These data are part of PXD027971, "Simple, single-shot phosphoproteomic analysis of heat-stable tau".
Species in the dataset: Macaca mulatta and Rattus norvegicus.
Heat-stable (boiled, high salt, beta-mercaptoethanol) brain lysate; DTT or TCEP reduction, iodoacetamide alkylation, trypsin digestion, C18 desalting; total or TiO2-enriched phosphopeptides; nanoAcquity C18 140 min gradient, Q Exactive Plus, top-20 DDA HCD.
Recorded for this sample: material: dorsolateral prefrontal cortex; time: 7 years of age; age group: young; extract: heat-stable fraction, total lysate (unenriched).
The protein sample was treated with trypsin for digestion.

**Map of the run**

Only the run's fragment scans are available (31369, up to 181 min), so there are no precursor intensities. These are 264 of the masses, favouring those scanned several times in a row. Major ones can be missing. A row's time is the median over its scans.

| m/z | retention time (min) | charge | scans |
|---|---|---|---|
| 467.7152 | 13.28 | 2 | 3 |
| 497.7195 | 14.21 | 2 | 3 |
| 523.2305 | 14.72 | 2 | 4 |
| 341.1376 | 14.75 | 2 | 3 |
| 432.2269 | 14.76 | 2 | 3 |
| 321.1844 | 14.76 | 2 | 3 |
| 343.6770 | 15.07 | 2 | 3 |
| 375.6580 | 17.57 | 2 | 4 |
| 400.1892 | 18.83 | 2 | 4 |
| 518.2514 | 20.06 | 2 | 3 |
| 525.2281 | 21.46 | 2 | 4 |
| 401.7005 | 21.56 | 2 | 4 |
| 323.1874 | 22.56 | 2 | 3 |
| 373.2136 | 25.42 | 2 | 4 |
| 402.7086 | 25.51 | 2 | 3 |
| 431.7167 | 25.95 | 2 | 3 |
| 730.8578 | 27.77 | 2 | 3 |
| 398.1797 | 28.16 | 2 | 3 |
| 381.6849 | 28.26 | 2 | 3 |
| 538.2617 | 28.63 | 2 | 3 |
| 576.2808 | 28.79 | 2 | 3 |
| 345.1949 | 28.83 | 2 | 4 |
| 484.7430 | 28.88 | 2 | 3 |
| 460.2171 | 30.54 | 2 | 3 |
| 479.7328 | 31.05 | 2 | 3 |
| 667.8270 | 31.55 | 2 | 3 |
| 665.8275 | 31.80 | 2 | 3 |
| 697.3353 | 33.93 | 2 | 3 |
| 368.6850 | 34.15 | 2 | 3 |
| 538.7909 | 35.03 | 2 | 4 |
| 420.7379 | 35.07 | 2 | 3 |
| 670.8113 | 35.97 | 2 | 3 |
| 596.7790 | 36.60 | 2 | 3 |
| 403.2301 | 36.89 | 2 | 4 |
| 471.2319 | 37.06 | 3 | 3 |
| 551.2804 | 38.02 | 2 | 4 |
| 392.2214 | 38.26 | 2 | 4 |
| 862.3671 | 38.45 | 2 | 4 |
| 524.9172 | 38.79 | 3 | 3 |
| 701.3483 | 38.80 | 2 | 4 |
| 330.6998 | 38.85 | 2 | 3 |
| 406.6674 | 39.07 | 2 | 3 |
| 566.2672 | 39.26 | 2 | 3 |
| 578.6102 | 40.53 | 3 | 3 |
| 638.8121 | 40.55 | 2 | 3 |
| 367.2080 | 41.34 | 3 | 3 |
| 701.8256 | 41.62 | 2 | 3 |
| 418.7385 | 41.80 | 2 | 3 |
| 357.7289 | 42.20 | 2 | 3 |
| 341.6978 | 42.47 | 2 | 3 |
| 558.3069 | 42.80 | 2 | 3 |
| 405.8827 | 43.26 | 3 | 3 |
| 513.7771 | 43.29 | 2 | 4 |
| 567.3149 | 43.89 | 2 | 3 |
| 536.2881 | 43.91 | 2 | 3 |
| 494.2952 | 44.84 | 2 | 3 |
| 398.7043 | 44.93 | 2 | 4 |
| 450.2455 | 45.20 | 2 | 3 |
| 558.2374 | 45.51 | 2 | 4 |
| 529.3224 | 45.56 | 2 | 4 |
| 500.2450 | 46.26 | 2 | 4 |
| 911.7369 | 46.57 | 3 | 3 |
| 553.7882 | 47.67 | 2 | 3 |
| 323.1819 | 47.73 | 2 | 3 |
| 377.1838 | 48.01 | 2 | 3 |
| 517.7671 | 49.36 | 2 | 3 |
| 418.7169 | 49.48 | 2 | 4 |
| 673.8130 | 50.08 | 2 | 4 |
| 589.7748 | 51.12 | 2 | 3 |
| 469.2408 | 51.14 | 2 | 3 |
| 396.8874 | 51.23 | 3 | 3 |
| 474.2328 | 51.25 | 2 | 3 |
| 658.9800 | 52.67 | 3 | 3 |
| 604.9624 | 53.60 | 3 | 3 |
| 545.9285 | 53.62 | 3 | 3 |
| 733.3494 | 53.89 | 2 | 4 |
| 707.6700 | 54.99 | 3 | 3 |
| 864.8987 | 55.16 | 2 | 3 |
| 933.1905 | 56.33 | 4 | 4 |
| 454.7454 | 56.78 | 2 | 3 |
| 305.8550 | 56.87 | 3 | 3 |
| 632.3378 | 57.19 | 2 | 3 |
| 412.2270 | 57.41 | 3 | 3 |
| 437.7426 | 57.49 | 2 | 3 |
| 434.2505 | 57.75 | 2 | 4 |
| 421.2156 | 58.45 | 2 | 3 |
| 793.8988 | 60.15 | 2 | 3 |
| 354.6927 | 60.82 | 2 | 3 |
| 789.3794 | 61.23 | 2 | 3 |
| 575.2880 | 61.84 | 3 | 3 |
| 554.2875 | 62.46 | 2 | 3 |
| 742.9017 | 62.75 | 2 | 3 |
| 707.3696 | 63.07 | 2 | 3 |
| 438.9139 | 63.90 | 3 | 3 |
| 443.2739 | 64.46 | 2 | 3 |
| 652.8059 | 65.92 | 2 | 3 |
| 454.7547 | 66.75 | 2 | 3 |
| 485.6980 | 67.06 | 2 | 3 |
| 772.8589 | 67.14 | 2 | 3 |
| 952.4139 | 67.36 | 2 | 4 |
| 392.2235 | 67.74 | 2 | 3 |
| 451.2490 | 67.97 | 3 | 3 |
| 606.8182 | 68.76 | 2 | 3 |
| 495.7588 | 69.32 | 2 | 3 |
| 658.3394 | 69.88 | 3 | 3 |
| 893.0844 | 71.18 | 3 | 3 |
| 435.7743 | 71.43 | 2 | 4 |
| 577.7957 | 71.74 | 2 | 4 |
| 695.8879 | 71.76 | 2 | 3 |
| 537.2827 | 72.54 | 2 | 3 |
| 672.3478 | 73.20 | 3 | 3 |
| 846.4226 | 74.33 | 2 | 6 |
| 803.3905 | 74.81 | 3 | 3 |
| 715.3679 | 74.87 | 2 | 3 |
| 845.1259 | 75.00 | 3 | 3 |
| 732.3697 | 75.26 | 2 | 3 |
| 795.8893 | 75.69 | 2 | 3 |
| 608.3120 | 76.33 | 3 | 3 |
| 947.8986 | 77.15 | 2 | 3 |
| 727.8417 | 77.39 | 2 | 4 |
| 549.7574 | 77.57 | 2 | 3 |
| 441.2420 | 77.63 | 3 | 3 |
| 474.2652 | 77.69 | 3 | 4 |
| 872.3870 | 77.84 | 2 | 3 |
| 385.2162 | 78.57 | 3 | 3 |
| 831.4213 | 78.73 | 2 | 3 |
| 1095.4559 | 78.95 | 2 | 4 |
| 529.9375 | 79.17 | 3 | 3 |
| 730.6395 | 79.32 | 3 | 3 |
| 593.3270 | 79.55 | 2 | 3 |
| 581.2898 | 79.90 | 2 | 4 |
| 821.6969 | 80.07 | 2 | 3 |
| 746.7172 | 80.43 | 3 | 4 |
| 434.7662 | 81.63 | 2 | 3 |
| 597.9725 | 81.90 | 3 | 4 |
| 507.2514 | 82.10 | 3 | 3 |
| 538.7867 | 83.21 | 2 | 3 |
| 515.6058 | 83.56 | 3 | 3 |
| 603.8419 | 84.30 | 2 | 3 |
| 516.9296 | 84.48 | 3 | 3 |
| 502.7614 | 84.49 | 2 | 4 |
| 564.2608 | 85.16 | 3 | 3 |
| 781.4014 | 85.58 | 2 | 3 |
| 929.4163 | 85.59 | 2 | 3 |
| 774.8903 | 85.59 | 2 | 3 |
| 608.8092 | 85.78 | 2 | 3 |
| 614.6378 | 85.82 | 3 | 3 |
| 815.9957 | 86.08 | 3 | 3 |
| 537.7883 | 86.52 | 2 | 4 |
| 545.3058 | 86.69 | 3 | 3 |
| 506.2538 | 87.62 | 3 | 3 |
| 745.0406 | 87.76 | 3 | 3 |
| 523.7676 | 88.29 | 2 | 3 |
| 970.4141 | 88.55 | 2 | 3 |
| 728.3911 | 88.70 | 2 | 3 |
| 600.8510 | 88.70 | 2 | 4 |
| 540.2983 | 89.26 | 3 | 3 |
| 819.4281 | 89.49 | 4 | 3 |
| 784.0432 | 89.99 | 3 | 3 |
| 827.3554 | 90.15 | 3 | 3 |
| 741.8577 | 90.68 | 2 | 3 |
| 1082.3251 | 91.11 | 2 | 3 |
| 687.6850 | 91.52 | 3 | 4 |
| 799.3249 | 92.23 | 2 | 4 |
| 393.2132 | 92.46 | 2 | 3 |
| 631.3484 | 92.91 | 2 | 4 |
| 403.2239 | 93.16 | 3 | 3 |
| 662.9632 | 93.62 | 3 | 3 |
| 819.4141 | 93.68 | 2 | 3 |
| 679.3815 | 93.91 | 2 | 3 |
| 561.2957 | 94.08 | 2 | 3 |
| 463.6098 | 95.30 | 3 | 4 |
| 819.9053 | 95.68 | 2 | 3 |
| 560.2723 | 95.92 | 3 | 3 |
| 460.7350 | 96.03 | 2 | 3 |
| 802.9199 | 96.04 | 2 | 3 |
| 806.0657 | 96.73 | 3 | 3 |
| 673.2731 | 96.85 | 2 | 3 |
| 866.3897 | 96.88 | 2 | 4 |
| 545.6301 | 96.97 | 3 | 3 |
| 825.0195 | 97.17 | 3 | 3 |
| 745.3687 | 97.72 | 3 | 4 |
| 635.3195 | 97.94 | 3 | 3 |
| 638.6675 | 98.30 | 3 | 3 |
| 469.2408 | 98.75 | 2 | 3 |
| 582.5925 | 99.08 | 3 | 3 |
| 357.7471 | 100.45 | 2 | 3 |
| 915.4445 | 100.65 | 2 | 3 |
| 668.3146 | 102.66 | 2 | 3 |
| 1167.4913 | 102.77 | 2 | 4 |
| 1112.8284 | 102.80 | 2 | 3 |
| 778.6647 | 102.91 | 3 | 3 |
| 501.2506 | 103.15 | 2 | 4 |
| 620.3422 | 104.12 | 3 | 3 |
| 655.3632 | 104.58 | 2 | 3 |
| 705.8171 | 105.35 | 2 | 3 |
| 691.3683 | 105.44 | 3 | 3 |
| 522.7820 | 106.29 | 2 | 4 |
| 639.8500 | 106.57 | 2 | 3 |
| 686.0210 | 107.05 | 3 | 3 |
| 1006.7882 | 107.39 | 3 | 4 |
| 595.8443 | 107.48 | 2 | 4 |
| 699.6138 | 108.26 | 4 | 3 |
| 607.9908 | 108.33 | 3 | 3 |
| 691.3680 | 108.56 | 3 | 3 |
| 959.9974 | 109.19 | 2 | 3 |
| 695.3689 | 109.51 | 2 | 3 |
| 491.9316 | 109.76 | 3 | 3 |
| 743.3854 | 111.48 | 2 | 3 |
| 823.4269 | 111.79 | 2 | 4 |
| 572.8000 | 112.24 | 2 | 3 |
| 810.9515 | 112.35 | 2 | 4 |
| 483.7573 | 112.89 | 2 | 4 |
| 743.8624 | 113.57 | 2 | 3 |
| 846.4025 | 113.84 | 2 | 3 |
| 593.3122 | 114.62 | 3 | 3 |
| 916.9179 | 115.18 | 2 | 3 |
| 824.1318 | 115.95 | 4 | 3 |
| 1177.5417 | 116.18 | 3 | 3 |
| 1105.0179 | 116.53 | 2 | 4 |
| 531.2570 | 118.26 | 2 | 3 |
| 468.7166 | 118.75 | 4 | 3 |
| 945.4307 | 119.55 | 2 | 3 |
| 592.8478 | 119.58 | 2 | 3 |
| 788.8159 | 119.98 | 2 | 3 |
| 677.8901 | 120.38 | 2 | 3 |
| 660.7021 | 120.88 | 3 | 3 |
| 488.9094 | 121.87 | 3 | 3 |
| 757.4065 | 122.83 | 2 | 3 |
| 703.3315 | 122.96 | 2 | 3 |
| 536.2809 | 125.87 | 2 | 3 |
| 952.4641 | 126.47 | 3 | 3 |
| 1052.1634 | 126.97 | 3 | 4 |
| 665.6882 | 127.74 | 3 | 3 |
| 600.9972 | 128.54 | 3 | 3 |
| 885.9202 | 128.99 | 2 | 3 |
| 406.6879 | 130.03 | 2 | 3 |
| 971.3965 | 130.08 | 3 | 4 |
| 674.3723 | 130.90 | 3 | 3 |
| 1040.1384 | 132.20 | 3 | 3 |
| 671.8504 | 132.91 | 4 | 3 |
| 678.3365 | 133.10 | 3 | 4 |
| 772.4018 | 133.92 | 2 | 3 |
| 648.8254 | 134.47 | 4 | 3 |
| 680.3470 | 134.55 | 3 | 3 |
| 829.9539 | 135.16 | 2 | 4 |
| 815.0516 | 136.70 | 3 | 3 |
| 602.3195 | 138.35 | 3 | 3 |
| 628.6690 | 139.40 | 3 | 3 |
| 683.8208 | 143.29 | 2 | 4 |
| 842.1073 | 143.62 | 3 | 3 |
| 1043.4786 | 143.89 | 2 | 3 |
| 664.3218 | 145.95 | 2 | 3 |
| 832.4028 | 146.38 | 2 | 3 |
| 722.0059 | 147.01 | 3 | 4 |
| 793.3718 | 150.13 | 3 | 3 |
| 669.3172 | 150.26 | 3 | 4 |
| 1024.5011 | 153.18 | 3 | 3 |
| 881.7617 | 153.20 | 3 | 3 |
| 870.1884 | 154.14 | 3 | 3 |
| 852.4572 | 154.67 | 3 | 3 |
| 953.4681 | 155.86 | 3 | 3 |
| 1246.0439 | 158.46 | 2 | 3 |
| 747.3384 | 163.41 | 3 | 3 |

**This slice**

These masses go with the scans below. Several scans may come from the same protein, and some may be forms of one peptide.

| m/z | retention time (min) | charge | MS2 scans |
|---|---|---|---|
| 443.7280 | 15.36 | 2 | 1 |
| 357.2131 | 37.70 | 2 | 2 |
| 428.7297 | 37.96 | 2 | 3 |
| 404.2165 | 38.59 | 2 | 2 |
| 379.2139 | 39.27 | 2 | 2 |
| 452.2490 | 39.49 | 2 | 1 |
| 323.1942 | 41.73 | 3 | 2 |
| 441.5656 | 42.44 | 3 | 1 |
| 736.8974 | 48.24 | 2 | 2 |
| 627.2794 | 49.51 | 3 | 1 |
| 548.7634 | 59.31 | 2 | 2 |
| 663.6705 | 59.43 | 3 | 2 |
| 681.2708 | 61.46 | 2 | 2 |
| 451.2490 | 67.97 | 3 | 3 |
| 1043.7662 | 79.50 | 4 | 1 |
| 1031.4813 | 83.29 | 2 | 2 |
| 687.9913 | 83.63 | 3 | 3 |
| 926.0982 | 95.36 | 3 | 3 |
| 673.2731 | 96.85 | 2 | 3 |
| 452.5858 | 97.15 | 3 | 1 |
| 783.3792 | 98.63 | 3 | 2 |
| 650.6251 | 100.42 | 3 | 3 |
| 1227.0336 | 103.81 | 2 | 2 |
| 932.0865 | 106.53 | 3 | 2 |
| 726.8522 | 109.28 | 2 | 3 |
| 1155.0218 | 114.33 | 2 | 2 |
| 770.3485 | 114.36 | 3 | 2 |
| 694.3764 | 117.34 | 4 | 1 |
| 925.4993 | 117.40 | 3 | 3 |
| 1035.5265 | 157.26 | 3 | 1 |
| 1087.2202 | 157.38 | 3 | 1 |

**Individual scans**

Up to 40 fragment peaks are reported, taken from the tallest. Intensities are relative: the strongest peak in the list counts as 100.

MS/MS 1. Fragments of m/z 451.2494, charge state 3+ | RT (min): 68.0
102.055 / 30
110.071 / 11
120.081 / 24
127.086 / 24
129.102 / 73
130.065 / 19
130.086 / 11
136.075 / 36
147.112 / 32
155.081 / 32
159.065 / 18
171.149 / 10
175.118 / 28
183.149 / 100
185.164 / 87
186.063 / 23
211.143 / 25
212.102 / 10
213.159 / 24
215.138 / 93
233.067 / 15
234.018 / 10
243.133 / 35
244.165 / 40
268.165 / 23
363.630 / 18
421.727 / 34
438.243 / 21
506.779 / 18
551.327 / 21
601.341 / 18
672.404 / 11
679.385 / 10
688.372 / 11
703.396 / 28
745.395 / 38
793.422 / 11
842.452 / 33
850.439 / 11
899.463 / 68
Fragment ions:
m/z 215.138: a(2)
m/z 129.102: y(1)-H2O
m/z 899.463: y(10)
m/z 745.395: y(8)
m/z 243.133: b(2)
m/z 421.727: y(9)^2+
m/z 842.452: y(9)
m/z 147.112: y(1)
m/z 102.055: immonium E
m/z 268.165: int PLG
m/z 601.341: y(6)
m/z 506.779: y(11)^2+
m/z 130.086: y(1)-NH3
m/z 688.372: y(7)
m/z 212.102: int GPG
Candidates:
  LEPLGPGSSGRPGK (confidence 99%)
From: Bassoon presynaptic cytomatrix protein (BSN, F7G7A7)

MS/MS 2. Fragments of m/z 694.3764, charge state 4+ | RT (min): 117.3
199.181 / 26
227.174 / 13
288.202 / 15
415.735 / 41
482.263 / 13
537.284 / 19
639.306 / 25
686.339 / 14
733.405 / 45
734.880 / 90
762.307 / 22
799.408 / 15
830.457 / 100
Fragment ions:
m/z 830.457: y(8)
m/z 734.880: y(14)^2+
m/z 733.405: y(7)
m/z 415.735: y(8)^2+
m/z 199.181: a(2)
m/z 639.306: int PPTSQQ
m/z 537.284: y(5)
m/z 799.408: b(8)
m/z 227.174: b(2)
Candidates:
  LLEGSLGEPTPVLPPTSQQPPVGAPHR (confidence 60%)
  something unlisted (confidence 40%)
From: Bassoon presynaptic cytomatrix protein (BSN, F7G7A7), if the peptide is right

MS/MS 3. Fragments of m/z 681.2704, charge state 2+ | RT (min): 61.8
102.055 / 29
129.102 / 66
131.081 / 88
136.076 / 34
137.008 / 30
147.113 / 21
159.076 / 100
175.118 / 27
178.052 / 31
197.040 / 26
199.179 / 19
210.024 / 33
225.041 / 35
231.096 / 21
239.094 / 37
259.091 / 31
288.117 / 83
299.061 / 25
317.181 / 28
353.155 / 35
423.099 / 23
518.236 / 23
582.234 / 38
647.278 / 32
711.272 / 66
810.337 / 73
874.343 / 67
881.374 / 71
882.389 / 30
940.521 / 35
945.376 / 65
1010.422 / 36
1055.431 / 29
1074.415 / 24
Fragment ions:
m/z 159.076: b(2)
m/z 131.081: a(2)
m/z 288.117: b(3)
m/z 810.337: y(6)-CH4SO
m/z 881.374: y(7)-CH4SO
m/z 874.343: y(6)
m/z 711.272: y(5)
m/z 945.376: y(7)
m/z 582.234: y(4)
m/z 1010.422: y(8)-CH4SO
m/z 136.076: immonium Y
m/z 647.278: y(5)-CH4SO
m/z 259.091: int EE
m/z 102.055: immonium E
m/z 175.118: y(1)
m/z 1074.415: y(8)
m/z 518.236: y(4)-CH4SO
m/z 231.096: int EE-CO
Candidates:
  SAEEAYEEMM(ox)R (confidence 50%)
  SAEEAYEEM(ox)MR (confidence 45%)
The site of the modification is ambiguous.
From: Bassoon presynaptic cytomatrix protein (BSN, F7G7A7)

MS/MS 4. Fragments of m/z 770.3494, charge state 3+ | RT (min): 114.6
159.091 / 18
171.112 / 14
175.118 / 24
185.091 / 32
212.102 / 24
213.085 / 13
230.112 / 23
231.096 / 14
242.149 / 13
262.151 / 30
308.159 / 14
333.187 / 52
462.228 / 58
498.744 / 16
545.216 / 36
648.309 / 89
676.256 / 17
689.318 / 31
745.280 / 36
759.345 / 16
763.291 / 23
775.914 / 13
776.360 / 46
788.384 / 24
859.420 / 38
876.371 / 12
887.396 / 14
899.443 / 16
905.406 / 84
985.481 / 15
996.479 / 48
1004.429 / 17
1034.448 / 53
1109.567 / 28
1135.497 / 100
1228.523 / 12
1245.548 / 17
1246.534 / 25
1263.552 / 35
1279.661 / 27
Fragment ions:
m/z 1135.497: y(9)
m/z 648.309: y(5)
m/z 905.406: y(7)
m/z 462.228: y(4)
m/z 1034.448: y(8)
m/z 333.187: y(3)
m/z 776.360: y(6)
m/z 545.216: int PSSASD
m/z 1263.552: y(10)
m/z 185.091: int PS
m/z 262.151: y(2)
m/z 1246.534: y(10)-NH3
m/z 175.118: y(1)
m/z 159.091: immonium W
m/z 1245.548: y(10)-H2O
m/z 759.345: y(6)-NH3
m/z 171.112: b(2)
m/z 887.396: y(7)-H2O
m/z 231.096: int TE
m/z 213.085: int TE-H2O
m/z 242.149: int LQ
Candidates:
  GLPSSASDMSLQTEEQWEASR (confidence 99%)
From: Bassoon presynaptic cytomatrix protein (BSN, F7G7A7)
Another precursor seems to contribute: QTIGNSC(cam)GTIGLIHAVANNQDK, 3+, precursor 771.05. Ions: b(2) 230.112, y(6) 689.318, y(7) 788.384, y(8) 859.420, y(9) 996.479, y(10) 1109.567, y(12) 1279.661

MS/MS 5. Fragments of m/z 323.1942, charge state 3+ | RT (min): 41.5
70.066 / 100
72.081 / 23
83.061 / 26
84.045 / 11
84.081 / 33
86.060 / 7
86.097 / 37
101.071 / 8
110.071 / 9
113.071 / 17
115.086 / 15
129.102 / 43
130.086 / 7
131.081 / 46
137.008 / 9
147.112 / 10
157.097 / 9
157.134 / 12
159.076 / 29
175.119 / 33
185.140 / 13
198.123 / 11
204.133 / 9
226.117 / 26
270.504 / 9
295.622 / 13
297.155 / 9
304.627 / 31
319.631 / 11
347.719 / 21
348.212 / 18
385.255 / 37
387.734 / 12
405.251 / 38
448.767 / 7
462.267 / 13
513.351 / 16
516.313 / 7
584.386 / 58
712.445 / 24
Fragment ions:
m/z 70.066: immonium P
m/z 584.386: y(5)
m/z 131.081: a(2)
m/z 405.251: y(7)^2+
m/z 86.097: immonium L/I
m/z 385.255: y(3)
m/z 84.081: immonium K-NH3
m/z 175.119: y(1)
m/z 159.076: b(2)
m/z 226.117: int PQ
m/z 712.445: y(6)
m/z 348.212: y(6)-NH3^2+
m/z 513.351: y(4)
m/z 198.123: int PQ-CO
m/z 84.045: immonium Q-NH3
m/z 297.155: int PQA
m/z 270.504: y(7)^3+
m/z 101.071: immonium Q
m/z 448.767: y(8)^2+
Candidates:
  ASPQAKPLR (confidence 99%)
From: Bassoon presynaptic cytomatrix protein (BSN, F7G7A7)

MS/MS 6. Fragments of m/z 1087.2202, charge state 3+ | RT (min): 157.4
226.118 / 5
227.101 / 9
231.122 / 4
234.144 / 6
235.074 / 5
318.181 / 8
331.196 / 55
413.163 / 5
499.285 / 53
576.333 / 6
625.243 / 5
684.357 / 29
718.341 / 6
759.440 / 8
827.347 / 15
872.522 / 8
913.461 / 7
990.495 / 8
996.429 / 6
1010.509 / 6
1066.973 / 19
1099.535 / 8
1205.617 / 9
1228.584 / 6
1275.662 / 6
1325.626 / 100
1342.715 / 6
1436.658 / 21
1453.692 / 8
Fragment ions:
m/z 1325.626: y(13)
m/z 331.196: y(3)
m/z 499.285: y(5)
m/z 684.357: y(7)
m/z 1436.658: y(14)-NH3
m/z 227.101: int PE
m/z 318.181: b(3)
m/z 872.522: b(9)
m/z 1453.692: y(14)
m/z 1099.535: y(11)
m/z 759.440: b(8)
m/z 913.461: y(9)
m/z 234.144: y(2)
m/z 718.341: y(14)-H2O^2+
m/z 1228.584: y(12)
m/z 1342.715: b(14)-H2O
m/z 413.163: int PEAD
m/z 226.118: int QP
m/z 235.074: int M(ox)S
Candidates:
  LFGLGASLLTQASTLM(ox)SVQPEADTQGQPAPSK (confidence 90%)
From: Bassoon presynaptic cytomatrix protein (BSN, F7G7A7)

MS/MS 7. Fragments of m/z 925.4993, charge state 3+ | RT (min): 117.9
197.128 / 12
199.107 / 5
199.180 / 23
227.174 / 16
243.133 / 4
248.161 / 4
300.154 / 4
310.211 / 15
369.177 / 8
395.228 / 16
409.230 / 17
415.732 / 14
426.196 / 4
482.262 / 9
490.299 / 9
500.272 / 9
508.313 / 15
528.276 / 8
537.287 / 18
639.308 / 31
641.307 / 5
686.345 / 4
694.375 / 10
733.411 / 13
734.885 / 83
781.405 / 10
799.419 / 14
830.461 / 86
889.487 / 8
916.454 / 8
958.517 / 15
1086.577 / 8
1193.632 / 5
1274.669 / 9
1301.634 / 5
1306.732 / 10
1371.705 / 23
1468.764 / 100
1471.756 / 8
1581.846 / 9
Fragment ions:
m/z 1468.764: y(14)
m/z 830.461: y(8)
m/z 734.885: y(14)^2+
m/z 639.308: int PPTSQQ
m/z 1371.705: y(13)
m/z 199.180: a(2)
m/z 537.287: y(5)
m/z 409.230: y(3)
m/z 395.228: b(4)-H2O
m/z 227.174: b(2)
m/z 958.517: y(9)
m/z 310.211: int PVL
m/z 508.313: int PTPVL
m/z 415.732: y(8)^2+
m/z 799.419: b(8)
m/z 733.411: y(7)
m/z 197.128: int PV
m/z 1306.732: b(13)
m/z 781.405: b(8)-H2O
m/z 1581.846: y(15)
m/z 500.272: b(5)
m/z 482.262: b(5)-H2O
m/z 1274.669: y(12)
m/z 889.487: y(17)^2+
m/z 1086.577: y(10)
m/z 199.107: int PT
m/z 1193.632: b(12)
m/z 300.154: int LEG
m/z 243.133: int LE
Candidates:
  LLEGSLGEPTPVLPPTSQQPPVGAPHR (confidence 99%)
From: Bassoon presynaptic cytomatrix protein (BSN, F7G7A7)

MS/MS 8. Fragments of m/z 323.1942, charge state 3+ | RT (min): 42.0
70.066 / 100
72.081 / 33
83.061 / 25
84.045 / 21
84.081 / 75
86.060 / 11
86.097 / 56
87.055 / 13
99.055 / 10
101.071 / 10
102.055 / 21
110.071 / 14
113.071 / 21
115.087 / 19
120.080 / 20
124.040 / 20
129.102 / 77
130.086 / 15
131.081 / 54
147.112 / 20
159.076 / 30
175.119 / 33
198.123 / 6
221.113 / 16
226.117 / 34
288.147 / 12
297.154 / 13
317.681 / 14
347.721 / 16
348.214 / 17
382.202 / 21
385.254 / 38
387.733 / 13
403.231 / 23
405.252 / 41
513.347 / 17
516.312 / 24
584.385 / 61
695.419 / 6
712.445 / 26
Same precursor as scan 5. The peaks in common include that scan's b(2), y(1), y(3), y(4), y(5), y(6) and y(7)^2+.
Fragment ions:
m/z 70.066: immonium P
m/z 84.081: immonium K-NH3
m/z 584.385: y(5)
m/z 86.097: immonium L/I
m/z 131.081: a(2)
m/z 405.252: y(7)^2+
m/z 385.254: y(3)
m/z 226.117: int PQ
m/z 175.119: y(1)
m/z 159.076: b(2)
m/z 712.445: y(6)
m/z 84.045: immonium Q-NH3
m/z 513.347: y(4)
m/z 348.214: y(6)-NH3^2+
m/z 297.154: int PQA
m/z 101.071: immonium Q
m/z 695.419: y(6)-NH3
m/z 198.123: int PQ-CO
Candidates:
  ASPQAKPLR (confidence 99%)
From: Bassoon presynaptic cytomatrix protein (BSN, F7G7A7)

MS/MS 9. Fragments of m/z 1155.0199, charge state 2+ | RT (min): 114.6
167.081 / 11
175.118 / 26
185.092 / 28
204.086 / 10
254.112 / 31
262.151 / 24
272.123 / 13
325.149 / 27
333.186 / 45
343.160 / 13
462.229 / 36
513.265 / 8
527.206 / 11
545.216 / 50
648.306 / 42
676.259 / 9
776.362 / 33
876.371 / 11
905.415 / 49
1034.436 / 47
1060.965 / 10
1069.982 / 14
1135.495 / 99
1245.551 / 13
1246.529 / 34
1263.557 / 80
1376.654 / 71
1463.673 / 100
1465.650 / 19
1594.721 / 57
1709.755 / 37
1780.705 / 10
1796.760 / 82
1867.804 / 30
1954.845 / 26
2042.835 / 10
Same neutral mass as scan 4, at another charge and at about the same time. Recurring here: scan 4's y(3), y(4), y(5), y(6), y(7), y(8), y(9) and y(10).
Fragment ions:
m/z 1463.673: y(12)
m/z 1135.495: y(9)
m/z 1796.760: y(15)
m/z 1263.557: y(10)
m/z 1376.654: y(11)
m/z 1594.721: y(13)
m/z 545.216: int PSSASD
m/z 905.415: y(7)
m/z 1034.436: y(8)
m/z 333.186: y(3)
m/z 648.306: y(5)
m/z 1709.755: y(14)
m/z 462.229: y(4)
m/z 1246.529: y(10)-NH3
m/z 776.362: y(6)
m/z 254.112: int PSS-H2O
m/z 1867.804: y(16)
m/z 185.092: int PS
m/z 1954.845: y(17)
m/z 175.118: y(1)
m/z 262.151: y(2)
m/z 1069.982: y(19)^2+
m/z 343.160: int PSSA
m/z 272.123: int PSS
m/z 1245.551: y(10)-H2O
m/z 167.081: int PS-H2O
m/z 1060.965: y(19)-H2O^2+
m/z 513.265: b(6)
Candidates:
  GLPSSASDMSLQTEEQWEASR (confidence 99%)
From: Bassoon presynaptic cytomatrix protein (BSN, F7G7A7)

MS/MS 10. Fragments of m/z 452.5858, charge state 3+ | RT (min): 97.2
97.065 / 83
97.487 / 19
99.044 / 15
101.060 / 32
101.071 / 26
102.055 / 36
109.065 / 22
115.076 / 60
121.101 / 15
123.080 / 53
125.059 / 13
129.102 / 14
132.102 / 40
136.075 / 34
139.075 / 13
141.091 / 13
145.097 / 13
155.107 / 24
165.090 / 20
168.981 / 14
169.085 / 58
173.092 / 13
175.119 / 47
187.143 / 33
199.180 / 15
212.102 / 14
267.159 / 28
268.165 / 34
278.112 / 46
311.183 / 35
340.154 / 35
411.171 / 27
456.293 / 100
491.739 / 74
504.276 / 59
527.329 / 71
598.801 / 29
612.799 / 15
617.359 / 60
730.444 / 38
Fragment ions:
m/z 456.293: y(4)
m/z 527.329: y(5)
m/z 175.119: y(1)
m/z 278.112: b(2)
m/z 268.165: int VAP
m/z 136.075: immonium Y
m/z 101.071: immonium Q
Candidates:
  YNLPNQVAPLAR (confidence 90%)
From: Bassoon presynaptic cytomatrix protein (BSN, F7G7A7)

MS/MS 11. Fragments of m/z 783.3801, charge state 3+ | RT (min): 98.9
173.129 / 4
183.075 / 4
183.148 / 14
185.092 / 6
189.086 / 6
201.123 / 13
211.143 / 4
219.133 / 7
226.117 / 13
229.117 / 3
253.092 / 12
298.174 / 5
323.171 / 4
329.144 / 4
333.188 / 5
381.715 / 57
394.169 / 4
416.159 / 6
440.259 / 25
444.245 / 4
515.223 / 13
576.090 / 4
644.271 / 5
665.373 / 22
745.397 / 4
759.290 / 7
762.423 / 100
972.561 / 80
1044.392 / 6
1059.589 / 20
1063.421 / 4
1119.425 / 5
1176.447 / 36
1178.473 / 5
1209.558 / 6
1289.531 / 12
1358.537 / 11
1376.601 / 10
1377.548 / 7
Fragment ions:
m/z 762.423: y(7)
m/z 972.561: y(9)
m/z 381.715: y(7)^2+
m/z 1176.447: b(11)
m/z 440.259: y(4)
m/z 665.373: y(6)
m/z 1059.589: y(10)
m/z 183.148: int PL-CO
m/z 515.223: b(4)
m/z 201.123: int LS
m/z 226.117: int PQ
m/z 1289.531: b(12)
m/z 253.092: b(2)
m/z 1358.537: b(13)-H2O
m/z 759.290: b(6)
m/z 416.159: b(3)
m/z 185.092: int SP
m/z 1044.392: b(9)-H2O
m/z 333.188: y(6)^2+
m/z 644.271: b(5)
m/z 298.174: int LSP
m/z 1119.425: b(10)
m/z 323.171: int PPQ
m/z 745.397: y(7)-NH3
m/z 173.129: int LS-CO
m/z 211.143: int PL
m/z 229.117: int VE
Candidates:
  HDYVEDSSEGGLSPLPPQPPAR (confidence 99%)
From: Bassoon presynaptic cytomatrix protein (BSN, F7G7A7)

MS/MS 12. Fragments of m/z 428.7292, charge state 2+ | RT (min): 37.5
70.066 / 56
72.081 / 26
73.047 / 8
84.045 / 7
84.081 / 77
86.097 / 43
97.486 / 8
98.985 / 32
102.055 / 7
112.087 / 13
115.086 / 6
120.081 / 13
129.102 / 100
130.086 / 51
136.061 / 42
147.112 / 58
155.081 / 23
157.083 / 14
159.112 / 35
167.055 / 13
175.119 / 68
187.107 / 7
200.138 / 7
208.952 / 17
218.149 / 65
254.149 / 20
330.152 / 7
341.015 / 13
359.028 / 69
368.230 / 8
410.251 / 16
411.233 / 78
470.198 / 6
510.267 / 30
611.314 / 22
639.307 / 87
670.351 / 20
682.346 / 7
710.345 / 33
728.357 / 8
Fragment ions:
m/z 129.102: y(1)-H2O
m/z 639.307: b(5)
m/z 84.081: immonium K-NH3
m/z 218.149: y(2)
m/z 147.112: y(1)
m/z 130.086: y(1)-NH3
m/z 86.097: immonium L/I
m/z 710.345: b(6)
m/z 510.267: b(4)
m/z 611.314: a(5)
m/z 112.087: immonium R-NH3
m/z 84.045: a(1)
m/z 102.055: immonium E
m/z 200.138: y(2)-H2O
m/z 682.346: a(6)
Candidates:
  (pyro)-QRLEEAK (confidence 55%)
  something unlisted (confidence 45%)
From: Bassoon presynaptic cytomatrix protein (BSN, F7G7A7), if the peptide is right

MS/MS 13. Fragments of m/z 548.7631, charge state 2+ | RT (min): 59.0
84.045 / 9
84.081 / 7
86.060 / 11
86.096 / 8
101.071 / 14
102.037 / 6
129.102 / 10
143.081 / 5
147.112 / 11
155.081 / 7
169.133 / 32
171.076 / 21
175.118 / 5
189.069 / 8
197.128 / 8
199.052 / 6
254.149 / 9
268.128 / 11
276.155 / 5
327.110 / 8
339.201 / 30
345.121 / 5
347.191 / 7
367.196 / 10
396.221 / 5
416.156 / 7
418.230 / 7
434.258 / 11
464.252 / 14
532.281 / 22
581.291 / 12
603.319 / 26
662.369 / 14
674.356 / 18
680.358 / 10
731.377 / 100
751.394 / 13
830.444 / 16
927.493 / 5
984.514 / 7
Fragment ions:
m/z 662.369: y(6)
m/z 434.258: y(4)
m/z 147.112: y(1)
m/z 129.102: y(1)-H2O
m/z 84.045: immonium E-H2O
m/z 86.096: immonium L/I
m/z 84.081: immonium K-NH3
Candidates:
  ESAM(ox)DLSSLK (confidence 90%)
From: Bassoon presynaptic cytomatrix protein (BSN, F7G7A7)

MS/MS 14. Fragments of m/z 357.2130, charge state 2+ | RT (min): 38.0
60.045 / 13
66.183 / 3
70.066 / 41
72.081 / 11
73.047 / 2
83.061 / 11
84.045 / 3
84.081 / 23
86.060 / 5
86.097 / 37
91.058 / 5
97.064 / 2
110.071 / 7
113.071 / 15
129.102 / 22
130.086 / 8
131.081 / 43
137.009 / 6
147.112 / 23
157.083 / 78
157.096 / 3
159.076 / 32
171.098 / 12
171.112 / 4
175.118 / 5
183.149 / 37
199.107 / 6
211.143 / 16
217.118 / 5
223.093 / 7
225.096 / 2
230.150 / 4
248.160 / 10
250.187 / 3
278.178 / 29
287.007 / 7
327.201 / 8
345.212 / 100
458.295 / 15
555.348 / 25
Fragment ions:
m/z 345.212: y(3)
m/z 131.081: a(2)
m/z 70.066: immonium P
m/z 86.097: immonium L/I
m/z 183.149: int PL-CO
m/z 159.076: b(2)
m/z 278.178: y(5)^2+
m/z 555.348: y(5)
m/z 84.081: immonium K-NH3
m/z 147.112: y(1)
m/z 129.102: y(1)-H2O
m/z 211.143: int PL
m/z 458.295: y(4)
m/z 60.045: immonium S
m/z 248.160: y(2)
m/z 130.086: y(1)-NH3
m/z 327.201: y(3)-H2O
m/z 199.107: int PT
m/z 230.150: y(2)-H2O
m/z 171.112: int PT-CO
Candidates:
  ASPLPTK (confidence 99%)
From: Bassoon presynaptic cytomatrix protein (BSN, F7G7A7)

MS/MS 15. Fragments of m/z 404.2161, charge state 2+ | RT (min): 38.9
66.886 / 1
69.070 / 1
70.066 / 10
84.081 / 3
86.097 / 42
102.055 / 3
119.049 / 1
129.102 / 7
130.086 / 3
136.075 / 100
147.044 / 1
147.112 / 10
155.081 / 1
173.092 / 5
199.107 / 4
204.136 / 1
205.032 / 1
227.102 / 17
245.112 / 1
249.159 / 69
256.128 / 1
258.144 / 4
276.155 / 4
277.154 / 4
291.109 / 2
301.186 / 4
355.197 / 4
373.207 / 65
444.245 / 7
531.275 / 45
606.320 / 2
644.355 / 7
Fragment ions:
m/z 136.075: immonium Y
m/z 249.159: a(2)
m/z 373.207: y(3)
m/z 531.275: y(5)
m/z 86.097: immonium L/I
m/z 227.102: int PE
m/z 147.112: y(1)
m/z 70.066: immonium P
m/z 444.245: y(4)
m/z 644.355: y(6)
m/z 129.102: y(1)-H2O
m/z 277.154: b(2)
m/z 355.197: y(3)-H2O
m/z 258.144: y(2)-H2O
m/z 199.107: int PE-CO
m/z 276.155: y(2)
m/z 84.081: immonium K-NH3
m/z 130.086: y(1)-NH3
m/z 102.055: immonium E
m/z 256.128: int SAP
Candidates:
  YISAPEK (confidence 99%)
From: Bassoon presynaptic cytomatrix protein (BSN, F7G7A7)

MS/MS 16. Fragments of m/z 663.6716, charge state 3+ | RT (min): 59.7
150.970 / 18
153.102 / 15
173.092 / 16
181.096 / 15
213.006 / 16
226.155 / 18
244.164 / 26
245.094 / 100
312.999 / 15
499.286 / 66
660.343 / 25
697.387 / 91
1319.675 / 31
Fragment ions:
m/z 245.094: int PM(ox)
m/z 697.387: y(7)
m/z 499.286: y(5)
m/z 1319.675: y(13)
m/z 244.164: y(2)
m/z 660.343: y(13)^2+
m/z 226.155: y(2)-H2O
m/z 173.092: a(2)
Candidates:
  AEPM(ox)PKPPPETTPTPGTPK (confidence 60%)
  something unlisted (confidence 40%)
From: Bassoon presynaptic cytomatrix protein (BSN, F7G7A7), if the peptide is right

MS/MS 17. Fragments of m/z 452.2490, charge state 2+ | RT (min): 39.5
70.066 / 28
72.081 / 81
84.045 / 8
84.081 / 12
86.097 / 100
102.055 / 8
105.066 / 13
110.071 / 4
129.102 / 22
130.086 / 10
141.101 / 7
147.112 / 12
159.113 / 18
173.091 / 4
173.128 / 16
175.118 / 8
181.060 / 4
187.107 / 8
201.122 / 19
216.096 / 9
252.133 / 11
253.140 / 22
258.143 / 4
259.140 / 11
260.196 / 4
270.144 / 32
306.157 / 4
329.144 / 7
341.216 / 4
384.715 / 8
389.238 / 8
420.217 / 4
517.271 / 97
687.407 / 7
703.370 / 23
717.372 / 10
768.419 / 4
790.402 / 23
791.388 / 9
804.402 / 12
Fragment ions:
m/z 86.097: immonium L/I
m/z 517.271: y(5)
m/z 72.081: immonium V
m/z 270.144: b(3)-H2O
m/z 70.066: immonium P
m/z 790.402: y(8)
m/z 703.370: y(7)
m/z 201.122: b(2)
m/z 159.113: int SV-CO
m/z 173.128: a(2)
m/z 259.140: y(5)^2+
m/z 187.107: int SV
m/z 175.118: y(1)
m/z 420.217: y(4)
Candidates:
  ISSVPGTSR (confidence 99%)
From: Bassoon presynaptic cytomatrix protein (BSN, F7G7A7)

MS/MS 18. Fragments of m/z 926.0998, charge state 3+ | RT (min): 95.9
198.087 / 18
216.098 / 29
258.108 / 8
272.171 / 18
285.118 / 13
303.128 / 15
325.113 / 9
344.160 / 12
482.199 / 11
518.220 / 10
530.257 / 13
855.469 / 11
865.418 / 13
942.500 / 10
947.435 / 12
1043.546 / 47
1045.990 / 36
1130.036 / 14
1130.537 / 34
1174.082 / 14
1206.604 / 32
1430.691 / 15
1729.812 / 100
Fragment ions:
m/z 1729.812: y(15)
m/z 1043.546: y(9)
m/z 1045.990: y(18)^2+
m/z 1130.537: y(20)^2+ M+1
m/z 1206.604: y(10)
m/z 216.098: b(3)
m/z 272.171: y(2)
m/z 198.087: b(3)-H2O
m/z 303.128: b(4)
m/z 1430.691: y(12)
m/z 1130.036: y(20)^2+
m/z 865.418: y(15)^2+
m/z 530.257: int PAPTY
m/z 285.118: b(4)-H2O
m/z 855.469: y(7)
m/z 518.220: b(6)
m/z 942.500: y(8)
m/z 258.108: int EQ
Candidates:
  GSASQSPAPTYPSDSHYTSLEQNVPR (confidence 90%)
From: Bassoon presynaptic cytomatrix protein (BSN, F7G7A7)

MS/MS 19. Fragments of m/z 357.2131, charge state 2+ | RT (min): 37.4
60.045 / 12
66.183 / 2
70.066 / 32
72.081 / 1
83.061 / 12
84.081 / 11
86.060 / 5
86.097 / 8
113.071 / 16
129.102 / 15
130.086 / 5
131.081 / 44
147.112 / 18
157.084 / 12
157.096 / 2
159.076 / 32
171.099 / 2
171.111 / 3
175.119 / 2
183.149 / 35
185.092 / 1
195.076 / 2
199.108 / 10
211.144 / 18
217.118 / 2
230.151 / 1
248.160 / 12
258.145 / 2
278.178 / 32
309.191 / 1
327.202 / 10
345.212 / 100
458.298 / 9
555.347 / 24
The same precursor as scan 14. Recurring here: that scan's b(2), y(1), y(2), y(3), y(4), y(5) and y(5)^2+.
Fragment ions:
m/z 345.212: y(3)
m/z 131.081: a(2)
m/z 183.149: int PL-CO
m/z 70.066: immonium P
m/z 278.178: y(5)^2+
m/z 159.076: b(2)
m/z 555.347: y(5)
m/z 211.144: int PL
m/z 147.112: y(1)
m/z 129.102: y(1)-H2O
m/z 248.160: y(2)
m/z 60.045: immonium S
m/z 84.081: immonium K-NH3
m/z 199.108: int PT
m/z 327.202: y(3)-H2O
m/z 458.298: y(4)
m/z 86.097: immonium L/I
m/z 130.086: y(1)-NH3
m/z 171.111: int PT-CO
m/z 157.096: int SP-CO
m/z 230.151: y(2)-H2O
m/z 185.092: int SP
Candidates:
  ASPLPTK (confidence 99%)
From: Bassoon presynaptic cytomatrix protein (BSN, F7G7A7)

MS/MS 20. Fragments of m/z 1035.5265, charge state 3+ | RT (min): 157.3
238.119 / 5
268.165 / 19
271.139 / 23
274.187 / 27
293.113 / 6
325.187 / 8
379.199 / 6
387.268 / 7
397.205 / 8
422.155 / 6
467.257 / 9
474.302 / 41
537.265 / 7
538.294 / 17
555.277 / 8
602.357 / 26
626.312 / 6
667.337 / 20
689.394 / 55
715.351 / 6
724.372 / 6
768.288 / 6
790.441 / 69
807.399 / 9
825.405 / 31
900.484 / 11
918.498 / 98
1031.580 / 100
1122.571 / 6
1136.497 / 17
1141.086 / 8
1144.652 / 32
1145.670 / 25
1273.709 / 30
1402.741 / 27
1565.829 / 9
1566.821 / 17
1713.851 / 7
Fragment ions:
m/z 1031.580: y(9)
m/z 918.498: y(8)
m/z 790.441: y(7)
m/z 689.394: y(6)
m/z 474.302: y(4)
m/z 1144.652: y(10)
m/z 825.405: b(9)
m/z 1273.709: y(11)
m/z 1402.741: y(12)
m/z 274.187: y(2)
m/z 602.357: y(5)
m/z 271.139: b(3)
m/z 667.337: b(7)
m/z 268.165: int PVA
m/z 1566.821: y(13) M+1
m/z 538.294: b(6)
m/z 900.484: y(8)-H2O
m/z 1565.829: y(13)
m/z 807.399: b(9)-H2O
m/z 467.257: b(5)
m/z 397.205: int PVAE
m/z 555.277: int PVAEGT
m/z 325.187: int QPV
m/z 387.268: y(3)
m/z 422.155: int YEE
m/z 724.372: b(8)
m/z 293.113: int YE
Candidates:
  AAQPVAEGTPASLGAAM(ox)YEEILQTSQSIVR (confidence 99%)
From: Bassoon presynaptic cytomatrix protein (BSN, F7G7A7)

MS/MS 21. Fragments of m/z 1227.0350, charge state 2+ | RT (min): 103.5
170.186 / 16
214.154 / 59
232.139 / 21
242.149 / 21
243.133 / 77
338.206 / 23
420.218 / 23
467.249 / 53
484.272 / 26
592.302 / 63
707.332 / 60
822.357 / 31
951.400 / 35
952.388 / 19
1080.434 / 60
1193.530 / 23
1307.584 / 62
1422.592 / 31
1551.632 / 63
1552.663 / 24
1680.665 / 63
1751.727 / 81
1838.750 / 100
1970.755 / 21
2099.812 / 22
Fragment ions:
m/z 1838.750: y(17)
m/z 1751.727: y(16)
m/z 243.133: int LE
m/z 1551.632: y(14)
m/z 592.302: y(6)
m/z 1680.665: y(15)
m/z 1307.584: y(12)
m/z 1080.434: y(10)
m/z 707.332: y(7)
m/z 214.154: a(2)
m/z 467.249: b(4)-NH3
m/z 951.400: y(9)
m/z 1422.592: y(13)
m/z 822.357: y(8)
m/z 484.272: b(4)
m/z 338.206: b(3)-NH3
m/z 420.218: y(4)
m/z 1193.530: y(11)
m/z 242.149: b(2)
m/z 232.139: y(2)
Candidates:
  QILEMSAEEDNLEEDDTATSGR (confidence 99%)
From: Bassoon presynaptic cytomatrix protein (BSN, F7G7A7)

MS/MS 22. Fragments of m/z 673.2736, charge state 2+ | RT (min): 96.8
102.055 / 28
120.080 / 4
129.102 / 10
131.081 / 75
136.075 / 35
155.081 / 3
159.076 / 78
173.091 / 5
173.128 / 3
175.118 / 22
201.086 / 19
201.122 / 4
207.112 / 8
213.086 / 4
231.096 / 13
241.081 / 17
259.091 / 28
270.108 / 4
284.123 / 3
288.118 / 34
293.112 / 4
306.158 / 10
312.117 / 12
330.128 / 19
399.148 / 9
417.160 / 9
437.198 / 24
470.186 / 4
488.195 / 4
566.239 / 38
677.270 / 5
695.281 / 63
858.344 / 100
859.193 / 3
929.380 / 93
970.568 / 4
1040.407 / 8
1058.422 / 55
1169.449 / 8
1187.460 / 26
Fragment ions:
m/z 858.344: y(6)
m/z 929.380: y(7)
m/z 159.076: b(2)
m/z 131.081: a(2)
m/z 695.281: y(5)
m/z 1058.422: y(8)
m/z 566.239: y(4)
m/z 136.075: immonium Y
m/z 288.118: b(3)
m/z 102.055: immonium E
m/z 259.091: int EE
m/z 1187.460: y(9)
m/z 437.198: y(3)
m/z 175.118: y(1)
m/z 330.128: int AEE
m/z 201.086: int AE
m/z 241.081: int EE-H2O
m/z 231.096: int EE-CO
m/z 312.117: int AEE-H2O
m/z 306.158: y(2)
m/z 399.148: b(4)-H2O
m/z 417.160: b(4)
m/z 1169.449: y(9)-H2O
m/z 1040.407: y(8)-H2O
m/z 677.270: y(5)-H2O
m/z 173.091: int AE-CO
m/z 270.108: b(3)-H2O
m/z 293.112: int YE
m/z 488.195: b(5)
m/z 470.186: b(5)-H2O
Candidates:
  SAEEAYEEMMR (confidence 99%)
From: Bassoon presynaptic cytomatrix protein (BSN, F7G7A7)

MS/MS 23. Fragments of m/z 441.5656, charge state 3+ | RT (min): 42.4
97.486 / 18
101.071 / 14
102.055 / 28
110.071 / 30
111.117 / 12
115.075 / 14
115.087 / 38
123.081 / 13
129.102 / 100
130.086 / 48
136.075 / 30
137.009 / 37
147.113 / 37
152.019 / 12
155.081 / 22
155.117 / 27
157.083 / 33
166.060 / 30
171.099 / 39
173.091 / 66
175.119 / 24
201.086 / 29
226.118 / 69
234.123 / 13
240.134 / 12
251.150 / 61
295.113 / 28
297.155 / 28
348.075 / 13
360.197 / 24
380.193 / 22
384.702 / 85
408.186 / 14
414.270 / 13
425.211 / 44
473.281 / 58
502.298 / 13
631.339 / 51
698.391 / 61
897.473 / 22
Fragment ions:
m/z 173.091: a(2)
m/z 698.391: y(6)
m/z 473.281: y(4)
m/z 425.211: int PQAQ
m/z 201.086: b(2)
m/z 297.155: int PQA
m/z 102.055: immonium E
m/z 360.197: y(3)
m/z 175.119: y(1)
m/z 408.186: b(4)-H2O
m/z 101.071: immonium Q
Candidates:
  AEPQAQPQLQGR (confidence 99%)
From: Bassoon presynaptic cytomatrix protein (BSN, F7G7A7)

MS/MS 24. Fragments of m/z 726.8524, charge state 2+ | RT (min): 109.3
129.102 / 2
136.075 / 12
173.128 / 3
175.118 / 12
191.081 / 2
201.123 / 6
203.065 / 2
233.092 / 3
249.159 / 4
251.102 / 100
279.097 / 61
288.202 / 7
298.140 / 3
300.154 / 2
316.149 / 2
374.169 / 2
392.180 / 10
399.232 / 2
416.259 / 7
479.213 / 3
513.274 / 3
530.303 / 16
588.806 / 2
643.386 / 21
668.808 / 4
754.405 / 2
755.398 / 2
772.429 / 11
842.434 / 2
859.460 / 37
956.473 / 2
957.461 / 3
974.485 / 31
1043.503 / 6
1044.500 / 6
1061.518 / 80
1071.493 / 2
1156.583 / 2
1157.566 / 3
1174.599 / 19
Fragment ions:
m/z 251.102: a(2)
m/z 1061.518: y(9)
m/z 279.097: b(2)
m/z 859.460: y(7)
m/z 974.485: y(8)
m/z 643.386: y(5)
m/z 1174.599: y(10)
m/z 530.303: y(4)
m/z 136.075: immonium Y
m/z 175.118: y(1)
m/z 772.429: y(6)
m/z 392.180: b(3)
m/z 416.259: y(3)
m/z 288.202: y(2)
m/z 1044.500: y(9)-NH3
m/z 1043.503: y(9)-H2O
m/z 201.123: int LS
m/z 513.274: y(4)-NH3
m/z 298.140: int LSD-H2O
m/z 479.213: b(4)
m/z 957.461: y(8)-NH3
m/z 173.128: int LS-CO
m/z 1157.566: y(10)-NH3
m/z 399.232: y(3)-NH3
m/z 203.065: int SD
m/z 316.149: int LSD
m/z 755.398: y(6)-NH3
m/z 842.434: y(7)-NH3
m/z 1156.583: y(10)-H2O
m/z 956.473: y(8)-H2O
m/z 374.169: b(3)-H2O
Candidates:
  DYLSDSELNQLR (confidence 99%)
From: Bassoon presynaptic cytomatrix protein (BSN, F7G7A7)

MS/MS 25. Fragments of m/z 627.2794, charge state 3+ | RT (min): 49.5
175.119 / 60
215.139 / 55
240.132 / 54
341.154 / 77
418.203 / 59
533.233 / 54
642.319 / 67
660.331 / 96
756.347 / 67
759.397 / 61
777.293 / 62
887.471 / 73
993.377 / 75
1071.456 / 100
Fragment ions:
m/z 660.331: b(6)
m/z 993.377: y(9)
m/z 887.471: b(8)
m/z 642.319: b(6)-H2O
m/z 777.293: y(7)
m/z 759.397: b(7)
m/z 175.119: y(1)
m/z 418.203: y(4)
m/z 215.139: int IT
m/z 533.233: y(5)
Candidates:
  RITDSSVQTDDEDGEGR (confidence 90%)
From: Bassoon presynaptic cytomatrix protein (BSN, F7G7A7)

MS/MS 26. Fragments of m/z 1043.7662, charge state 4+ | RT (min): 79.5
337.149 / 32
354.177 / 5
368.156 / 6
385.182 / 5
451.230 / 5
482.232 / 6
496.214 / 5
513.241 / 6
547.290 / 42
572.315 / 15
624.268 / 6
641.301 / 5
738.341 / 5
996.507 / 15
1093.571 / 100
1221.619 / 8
Fragment ions:
m/z 1093.571: y(10)
m/z 547.290: y(10)^2+
m/z 337.149: b(3)
m/z 572.315: y(5)
m/z 996.507: y(9)
m/z 1221.619: y(11)
m/z 482.232: int QPQQ
m/z 513.241: int QQQQ
m/z 354.177: int QPQ
m/z 451.230: int PQPQ
m/z 385.182: int QQQ
Candidates:
  (pyro)-QPQPQQQQQQQQQQQQQQQQQGLGLQPPQQAPTQAR (confidence 60%)
  something unlisted (confidence 40%)
From: Bassoon presynaptic cytomatrix protein (BSN, F7G7A7), if the peptide is right

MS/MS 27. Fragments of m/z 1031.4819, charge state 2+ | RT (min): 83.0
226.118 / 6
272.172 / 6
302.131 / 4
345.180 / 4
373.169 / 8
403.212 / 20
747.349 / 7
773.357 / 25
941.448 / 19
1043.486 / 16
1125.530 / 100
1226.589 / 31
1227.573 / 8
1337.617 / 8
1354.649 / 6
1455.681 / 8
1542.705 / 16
Fragment ions:
m/z 1125.530: y(11)
m/z 1226.589: y(12)
m/z 773.357: y(7)
m/z 403.212: y(3)
m/z 941.448: y(9)
m/z 1542.705: y(15)
m/z 373.169: b(4)
m/z 1455.681: y(14)
m/z 1337.617: y(13)-NH3
m/z 226.118: b(3)-H2O
m/z 1354.649: y(13)
m/z 272.172: y(2)
m/z 302.131: int TAE
Candidates:
  ATAEFSTQTPSPAPASDMPR (confidence 99%)
From: Bassoon presynaptic cytomatrix protein (BSN, F7G7A7)

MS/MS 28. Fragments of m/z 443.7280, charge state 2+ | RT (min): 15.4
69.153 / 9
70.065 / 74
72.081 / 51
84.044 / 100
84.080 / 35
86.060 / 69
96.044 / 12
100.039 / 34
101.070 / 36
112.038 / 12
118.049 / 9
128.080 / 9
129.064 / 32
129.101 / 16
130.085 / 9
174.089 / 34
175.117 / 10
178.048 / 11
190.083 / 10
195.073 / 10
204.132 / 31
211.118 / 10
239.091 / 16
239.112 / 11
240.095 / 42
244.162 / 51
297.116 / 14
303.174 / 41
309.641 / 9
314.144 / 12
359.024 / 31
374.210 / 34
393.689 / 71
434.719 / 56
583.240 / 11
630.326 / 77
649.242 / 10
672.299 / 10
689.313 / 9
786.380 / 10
Fragment ions:
m/z 84.044: immonium Q-NH3
m/z 630.326: y(7)
m/z 434.719: parent-H2O^2+
m/z 240.095: b(2)-NH3
m/z 303.174: y(3)
m/z 101.070: a(1)
m/z 374.210: y(4)
m/z 297.116: b(3)-NH3
m/z 314.144: b(3)
m/z 239.112: b(2)-H2O
m/z 175.117: y(1)
Candidates:
  QQGQAAGAR (confidence 99%)
From: Bassoon presynaptic cytomatrix protein (BSN, F7G7A7)

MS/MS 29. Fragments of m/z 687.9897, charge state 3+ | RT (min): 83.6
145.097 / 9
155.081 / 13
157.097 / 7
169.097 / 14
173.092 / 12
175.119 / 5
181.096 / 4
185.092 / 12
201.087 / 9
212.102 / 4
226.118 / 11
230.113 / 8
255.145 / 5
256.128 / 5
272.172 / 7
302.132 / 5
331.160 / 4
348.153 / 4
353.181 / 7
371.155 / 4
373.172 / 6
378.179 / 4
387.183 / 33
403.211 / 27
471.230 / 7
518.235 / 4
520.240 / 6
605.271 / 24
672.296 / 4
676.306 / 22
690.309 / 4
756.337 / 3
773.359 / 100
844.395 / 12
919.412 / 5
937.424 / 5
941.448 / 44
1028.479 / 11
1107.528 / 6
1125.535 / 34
Same neutral mass as scan 27, at another charge. The peaks in common include scan 27's b(4), y(2), y(3), y(7), y(9) and y(11).
Fragment ions:
m/z 773.359: y(7)
m/z 941.448: y(9)
m/z 1125.535: y(11)
m/z 387.183: y(7)^2+
m/z 403.211: y(3)
m/z 605.271: y(5)
m/z 676.306: y(6)
m/z 169.097: int PA
m/z 155.081: b(2)-H2O
m/z 844.395: y(8)
m/z 185.092: int PS
m/z 173.092: b(2)
m/z 226.118: b(3)-H2O
m/z 1028.479: y(10)
m/z 201.087: int AE
m/z 145.097: a(2)
m/z 230.113: int TQ
m/z 353.181: int PSPA
m/z 272.172: y(2)
m/z 471.230: y(9)^2+
m/z 157.097: int PS-CO
m/z 1107.528: y(11)-H2O
m/z 373.172: b(4)
m/z 520.240: b(5)
m/z 919.412: b(9)-H2O
m/z 255.145: y(2)-NH3
m/z 937.424: b(9)
m/z 302.132: int TAE
m/z 256.128: int SPA
m/z 175.119: y(1)
m/z 348.153: int AEF
m/z 518.235: y(4)
m/z 690.309: b(7)-H2O
m/z 331.160: int TQT
m/z 378.179: y(7)-H2O^2+
m/z 212.102: int TQ-H2O
m/z 371.155: int PASD
m/z 756.337: y(7)-NH3
Candidates:
  ATAEFSTQTPSPAPASDMPR (confidence 99%)
From: Bassoon presynaptic cytomatrix protein (BSN, F7G7A7)

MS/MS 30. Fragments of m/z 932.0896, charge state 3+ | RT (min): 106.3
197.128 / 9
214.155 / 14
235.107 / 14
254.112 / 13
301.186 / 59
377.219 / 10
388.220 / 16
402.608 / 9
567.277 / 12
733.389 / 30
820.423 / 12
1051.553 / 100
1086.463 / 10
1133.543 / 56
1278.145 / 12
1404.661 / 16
Fragment ions:
m/z 301.186: y(3)
m/z 1133.543: y(11)
m/z 733.389: y(7)
m/z 1404.661: y(14)
m/z 388.220: y(4)
m/z 235.107: b(2)
m/z 567.277: y(11)^2+
m/z 820.423: y(8)
Candidates:
  AYSYVASSSPPLS(ph)PSSPSESPTFSPGK (confidence 30%)
  AYSYVASSS(ph)PPLSPSSPSESPTFSPGK (confidence 30%)
  AYS(ph)YVASSSPPLSPSSPSESPTFSPGK (confidence 10%)
  AYSYVASS(ph)SPPLSPSSPSESPTFSPGK (confidence 5%)
  something unlisted (confidence 25%)
The site of the modification is ambiguous.
From: Bassoon presynaptic cytomatrix protein (BSN, F7G7A7), if the peptide is right

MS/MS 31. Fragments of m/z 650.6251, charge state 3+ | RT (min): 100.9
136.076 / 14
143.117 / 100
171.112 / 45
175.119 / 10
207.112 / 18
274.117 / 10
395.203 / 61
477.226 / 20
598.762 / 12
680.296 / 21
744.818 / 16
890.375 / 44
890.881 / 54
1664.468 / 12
Fragment ions:
m/z 143.117: a(2)
m/z 395.203: y(3)
m/z 890.881: y(15)^2+ M+1
m/z 171.112: b(2)
m/z 890.375: y(15)^2+
m/z 680.296: y(11)^2+
m/z 477.226: y(8)^2+
m/z 744.818: y(12)^2+
m/z 136.076: immonium Y
m/z 598.762: y(10)^2+
m/z 175.119: y(1)
Candidates:
  GLGSFEYQDTADRDYGR (confidence 90%)
From: Bassoon presynaptic cytomatrix protein (BSN, F7G7A7)

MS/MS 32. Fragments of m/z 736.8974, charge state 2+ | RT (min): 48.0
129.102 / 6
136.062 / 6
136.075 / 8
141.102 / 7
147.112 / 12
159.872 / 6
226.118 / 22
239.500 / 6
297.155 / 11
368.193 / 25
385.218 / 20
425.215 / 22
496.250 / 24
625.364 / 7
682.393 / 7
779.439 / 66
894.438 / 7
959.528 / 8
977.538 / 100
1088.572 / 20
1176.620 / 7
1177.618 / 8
Fragment ions:
m/z 977.538: y(11)
m/z 779.439: y(9)
m/z 368.193: b(4)
m/z 496.250: b(5)
m/z 226.118: int PQ
m/z 425.215: int PQAQ
m/z 1088.572: y(12)-NH3
m/z 147.112: y(1)
m/z 297.155: b(3)
m/z 1177.618: y(13) M+1
m/z 959.528: y(11)-H2O
m/z 1176.620: y(13)
m/z 682.393: y(8)
m/z 625.364: y(7)
m/z 141.102: a(2)
m/z 129.102: y(1)-H2O
Candidates:
  APQAQPTPGPGPAGVK (confidence 90%)
From: Bassoon presynaptic cytomatrix protein (BSN, F7G7A7)

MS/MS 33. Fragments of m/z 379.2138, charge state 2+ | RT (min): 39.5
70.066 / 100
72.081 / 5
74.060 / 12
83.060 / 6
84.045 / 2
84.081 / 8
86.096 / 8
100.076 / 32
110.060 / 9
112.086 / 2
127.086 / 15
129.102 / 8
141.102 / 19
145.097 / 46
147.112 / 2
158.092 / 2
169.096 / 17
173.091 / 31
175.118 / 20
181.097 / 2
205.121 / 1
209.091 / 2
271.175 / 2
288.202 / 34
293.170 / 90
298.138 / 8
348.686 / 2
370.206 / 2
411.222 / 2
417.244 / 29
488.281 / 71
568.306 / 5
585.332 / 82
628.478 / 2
Fragment ions:
m/z 70.066: immonium P
m/z 293.170: y(5)^2+
m/z 585.332: y(5)
m/z 488.281: y(4)
m/z 145.097: a(2)
m/z 288.202: y(2)
m/z 173.091: b(2)
m/z 417.244: y(3)
m/z 175.118: y(1)
m/z 141.102: int PA-CO
m/z 169.096: int PA
m/z 74.060: immonium T
m/z 86.096: immonium L/I
m/z 298.138: int PAE
m/z 568.306: y(5)-NH3
m/z 370.206: parent-H2O^2+
m/z 112.086: immonium R-NH3
m/z 158.092: y(1)-NH3
m/z 84.045: immonium E-H2O
m/z 271.175: y(2)-NH3
m/z 411.222: int PAEL
Candidates:
  ATPAELR (confidence 99%)
From: Bassoon presynaptic cytomatrix protein (BSN, F7G7A7)

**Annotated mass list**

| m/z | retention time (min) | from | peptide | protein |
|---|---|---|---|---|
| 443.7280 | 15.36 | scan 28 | QQGQAAGAR | BSN |
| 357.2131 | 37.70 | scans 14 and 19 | ASPLPTK | BSN |
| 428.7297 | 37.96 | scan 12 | (pyro)-QRLEEAK (uncertain) | BSN, if the peptide is right |
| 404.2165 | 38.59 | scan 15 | YISAPEK | BSN |
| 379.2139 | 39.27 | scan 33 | ATPAELR | BSN |
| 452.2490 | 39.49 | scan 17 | ISSVPGTSR | BSN |
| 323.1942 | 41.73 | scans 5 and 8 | ASPQAKPLR | BSN |
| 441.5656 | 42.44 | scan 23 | AEPQAQPQLQGR | BSN |
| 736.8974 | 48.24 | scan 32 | APQAQPTPGPGPAGVK | BSN |
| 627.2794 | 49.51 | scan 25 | RITDSSVQTDDEDGEGR | BSN |
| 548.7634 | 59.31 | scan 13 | ESAM(ox)DLSSLK | BSN |
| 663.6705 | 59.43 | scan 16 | AEPM(ox)PKPPPETTPTPGTPK (uncertain) | BSN, if the peptide is right |
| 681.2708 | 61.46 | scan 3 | SAEEAYEEMM(ox)R (site uncertain) | BSN |
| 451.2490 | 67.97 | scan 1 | LEPLGPGSSGRPGK | BSN |
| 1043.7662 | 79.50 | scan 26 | (pyro)-QPQPQQQQQQQQQQQQQQQQQGLGLQPPQQAPTQAR (uncertain) | BSN, if the peptide is right |
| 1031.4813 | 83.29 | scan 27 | ATAEFSTQTPSPAPASDMPR | BSN |
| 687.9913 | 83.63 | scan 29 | ATAEFSTQTPSPAPASDMPR | BSN |
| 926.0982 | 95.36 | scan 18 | GSASQSPAPTYPSDSHYTSLEQNVPR | BSN |
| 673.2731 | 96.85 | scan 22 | SAEEAYEEMMR | BSN |
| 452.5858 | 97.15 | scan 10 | YNLPNQVAPLAR | BSN |
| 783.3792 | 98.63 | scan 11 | HDYVEDSSEGGLSPLPPQPPAR | BSN |
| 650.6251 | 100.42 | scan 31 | GLGSFEYQDTADRDYGR | BSN |
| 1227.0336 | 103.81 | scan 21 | QILEMSAEEDNLEEDDTATSGR | BSN |
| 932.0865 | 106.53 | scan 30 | AYSYVASSSPPLS(ph)PSSPSESPTFSPGK (only a guess) | BSN, if the peptide is right |
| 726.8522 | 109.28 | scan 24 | DYLSDSELNQLR | BSN |
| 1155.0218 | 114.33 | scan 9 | GLPSSASDMSLQTEEQWEASR | BSN |
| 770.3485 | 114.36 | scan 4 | GLPSSASDMSLQTEEQWEASR | BSN |
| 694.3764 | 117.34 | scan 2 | LLEGSLGEPTPVLPPTSQQPPVGAPHR (uncertain) | BSN, if the peptide is right |
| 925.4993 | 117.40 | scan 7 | LLEGSLGEPTPVLPPTSQQPPVGAPHR | BSN |
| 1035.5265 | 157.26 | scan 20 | AAQPVAEGTPASLGAAM(ox)YEEILQTSQSIVR | BSN |
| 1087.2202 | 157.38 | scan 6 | LFGLGASLLTQASTLM(ox)SVQPEADTQGQPAPSK | BSN |

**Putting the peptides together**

- Scans 1, 3, 4, 5, 6, 7, 8, 9, 10, 11, 13, 14, 15, 17, 18, 19, 20, 21, 22, 23, 24, 25, 27, 28, 29, 31, 32 and 33: 23 peptides of Bassoon presynaptic cytomatrix protein (BSN, F7G7A7). These scans cover residues 129-160, 299-325, 351-357, 365-373, 592-613, 626-647, 963-973, 981-989, 1003-1049, 1280-1299, 1425-1433, 1584-1595, 1626-1632, 1793-1802, 2312-2332, 2361-2377, 2485-2491, 2792-2803, 2986-3011, 3036-3049, 3523-3534 and 3653-3668 of its 3722 residues. Scans 2, 12, 16, 26 and 30 may belong here too.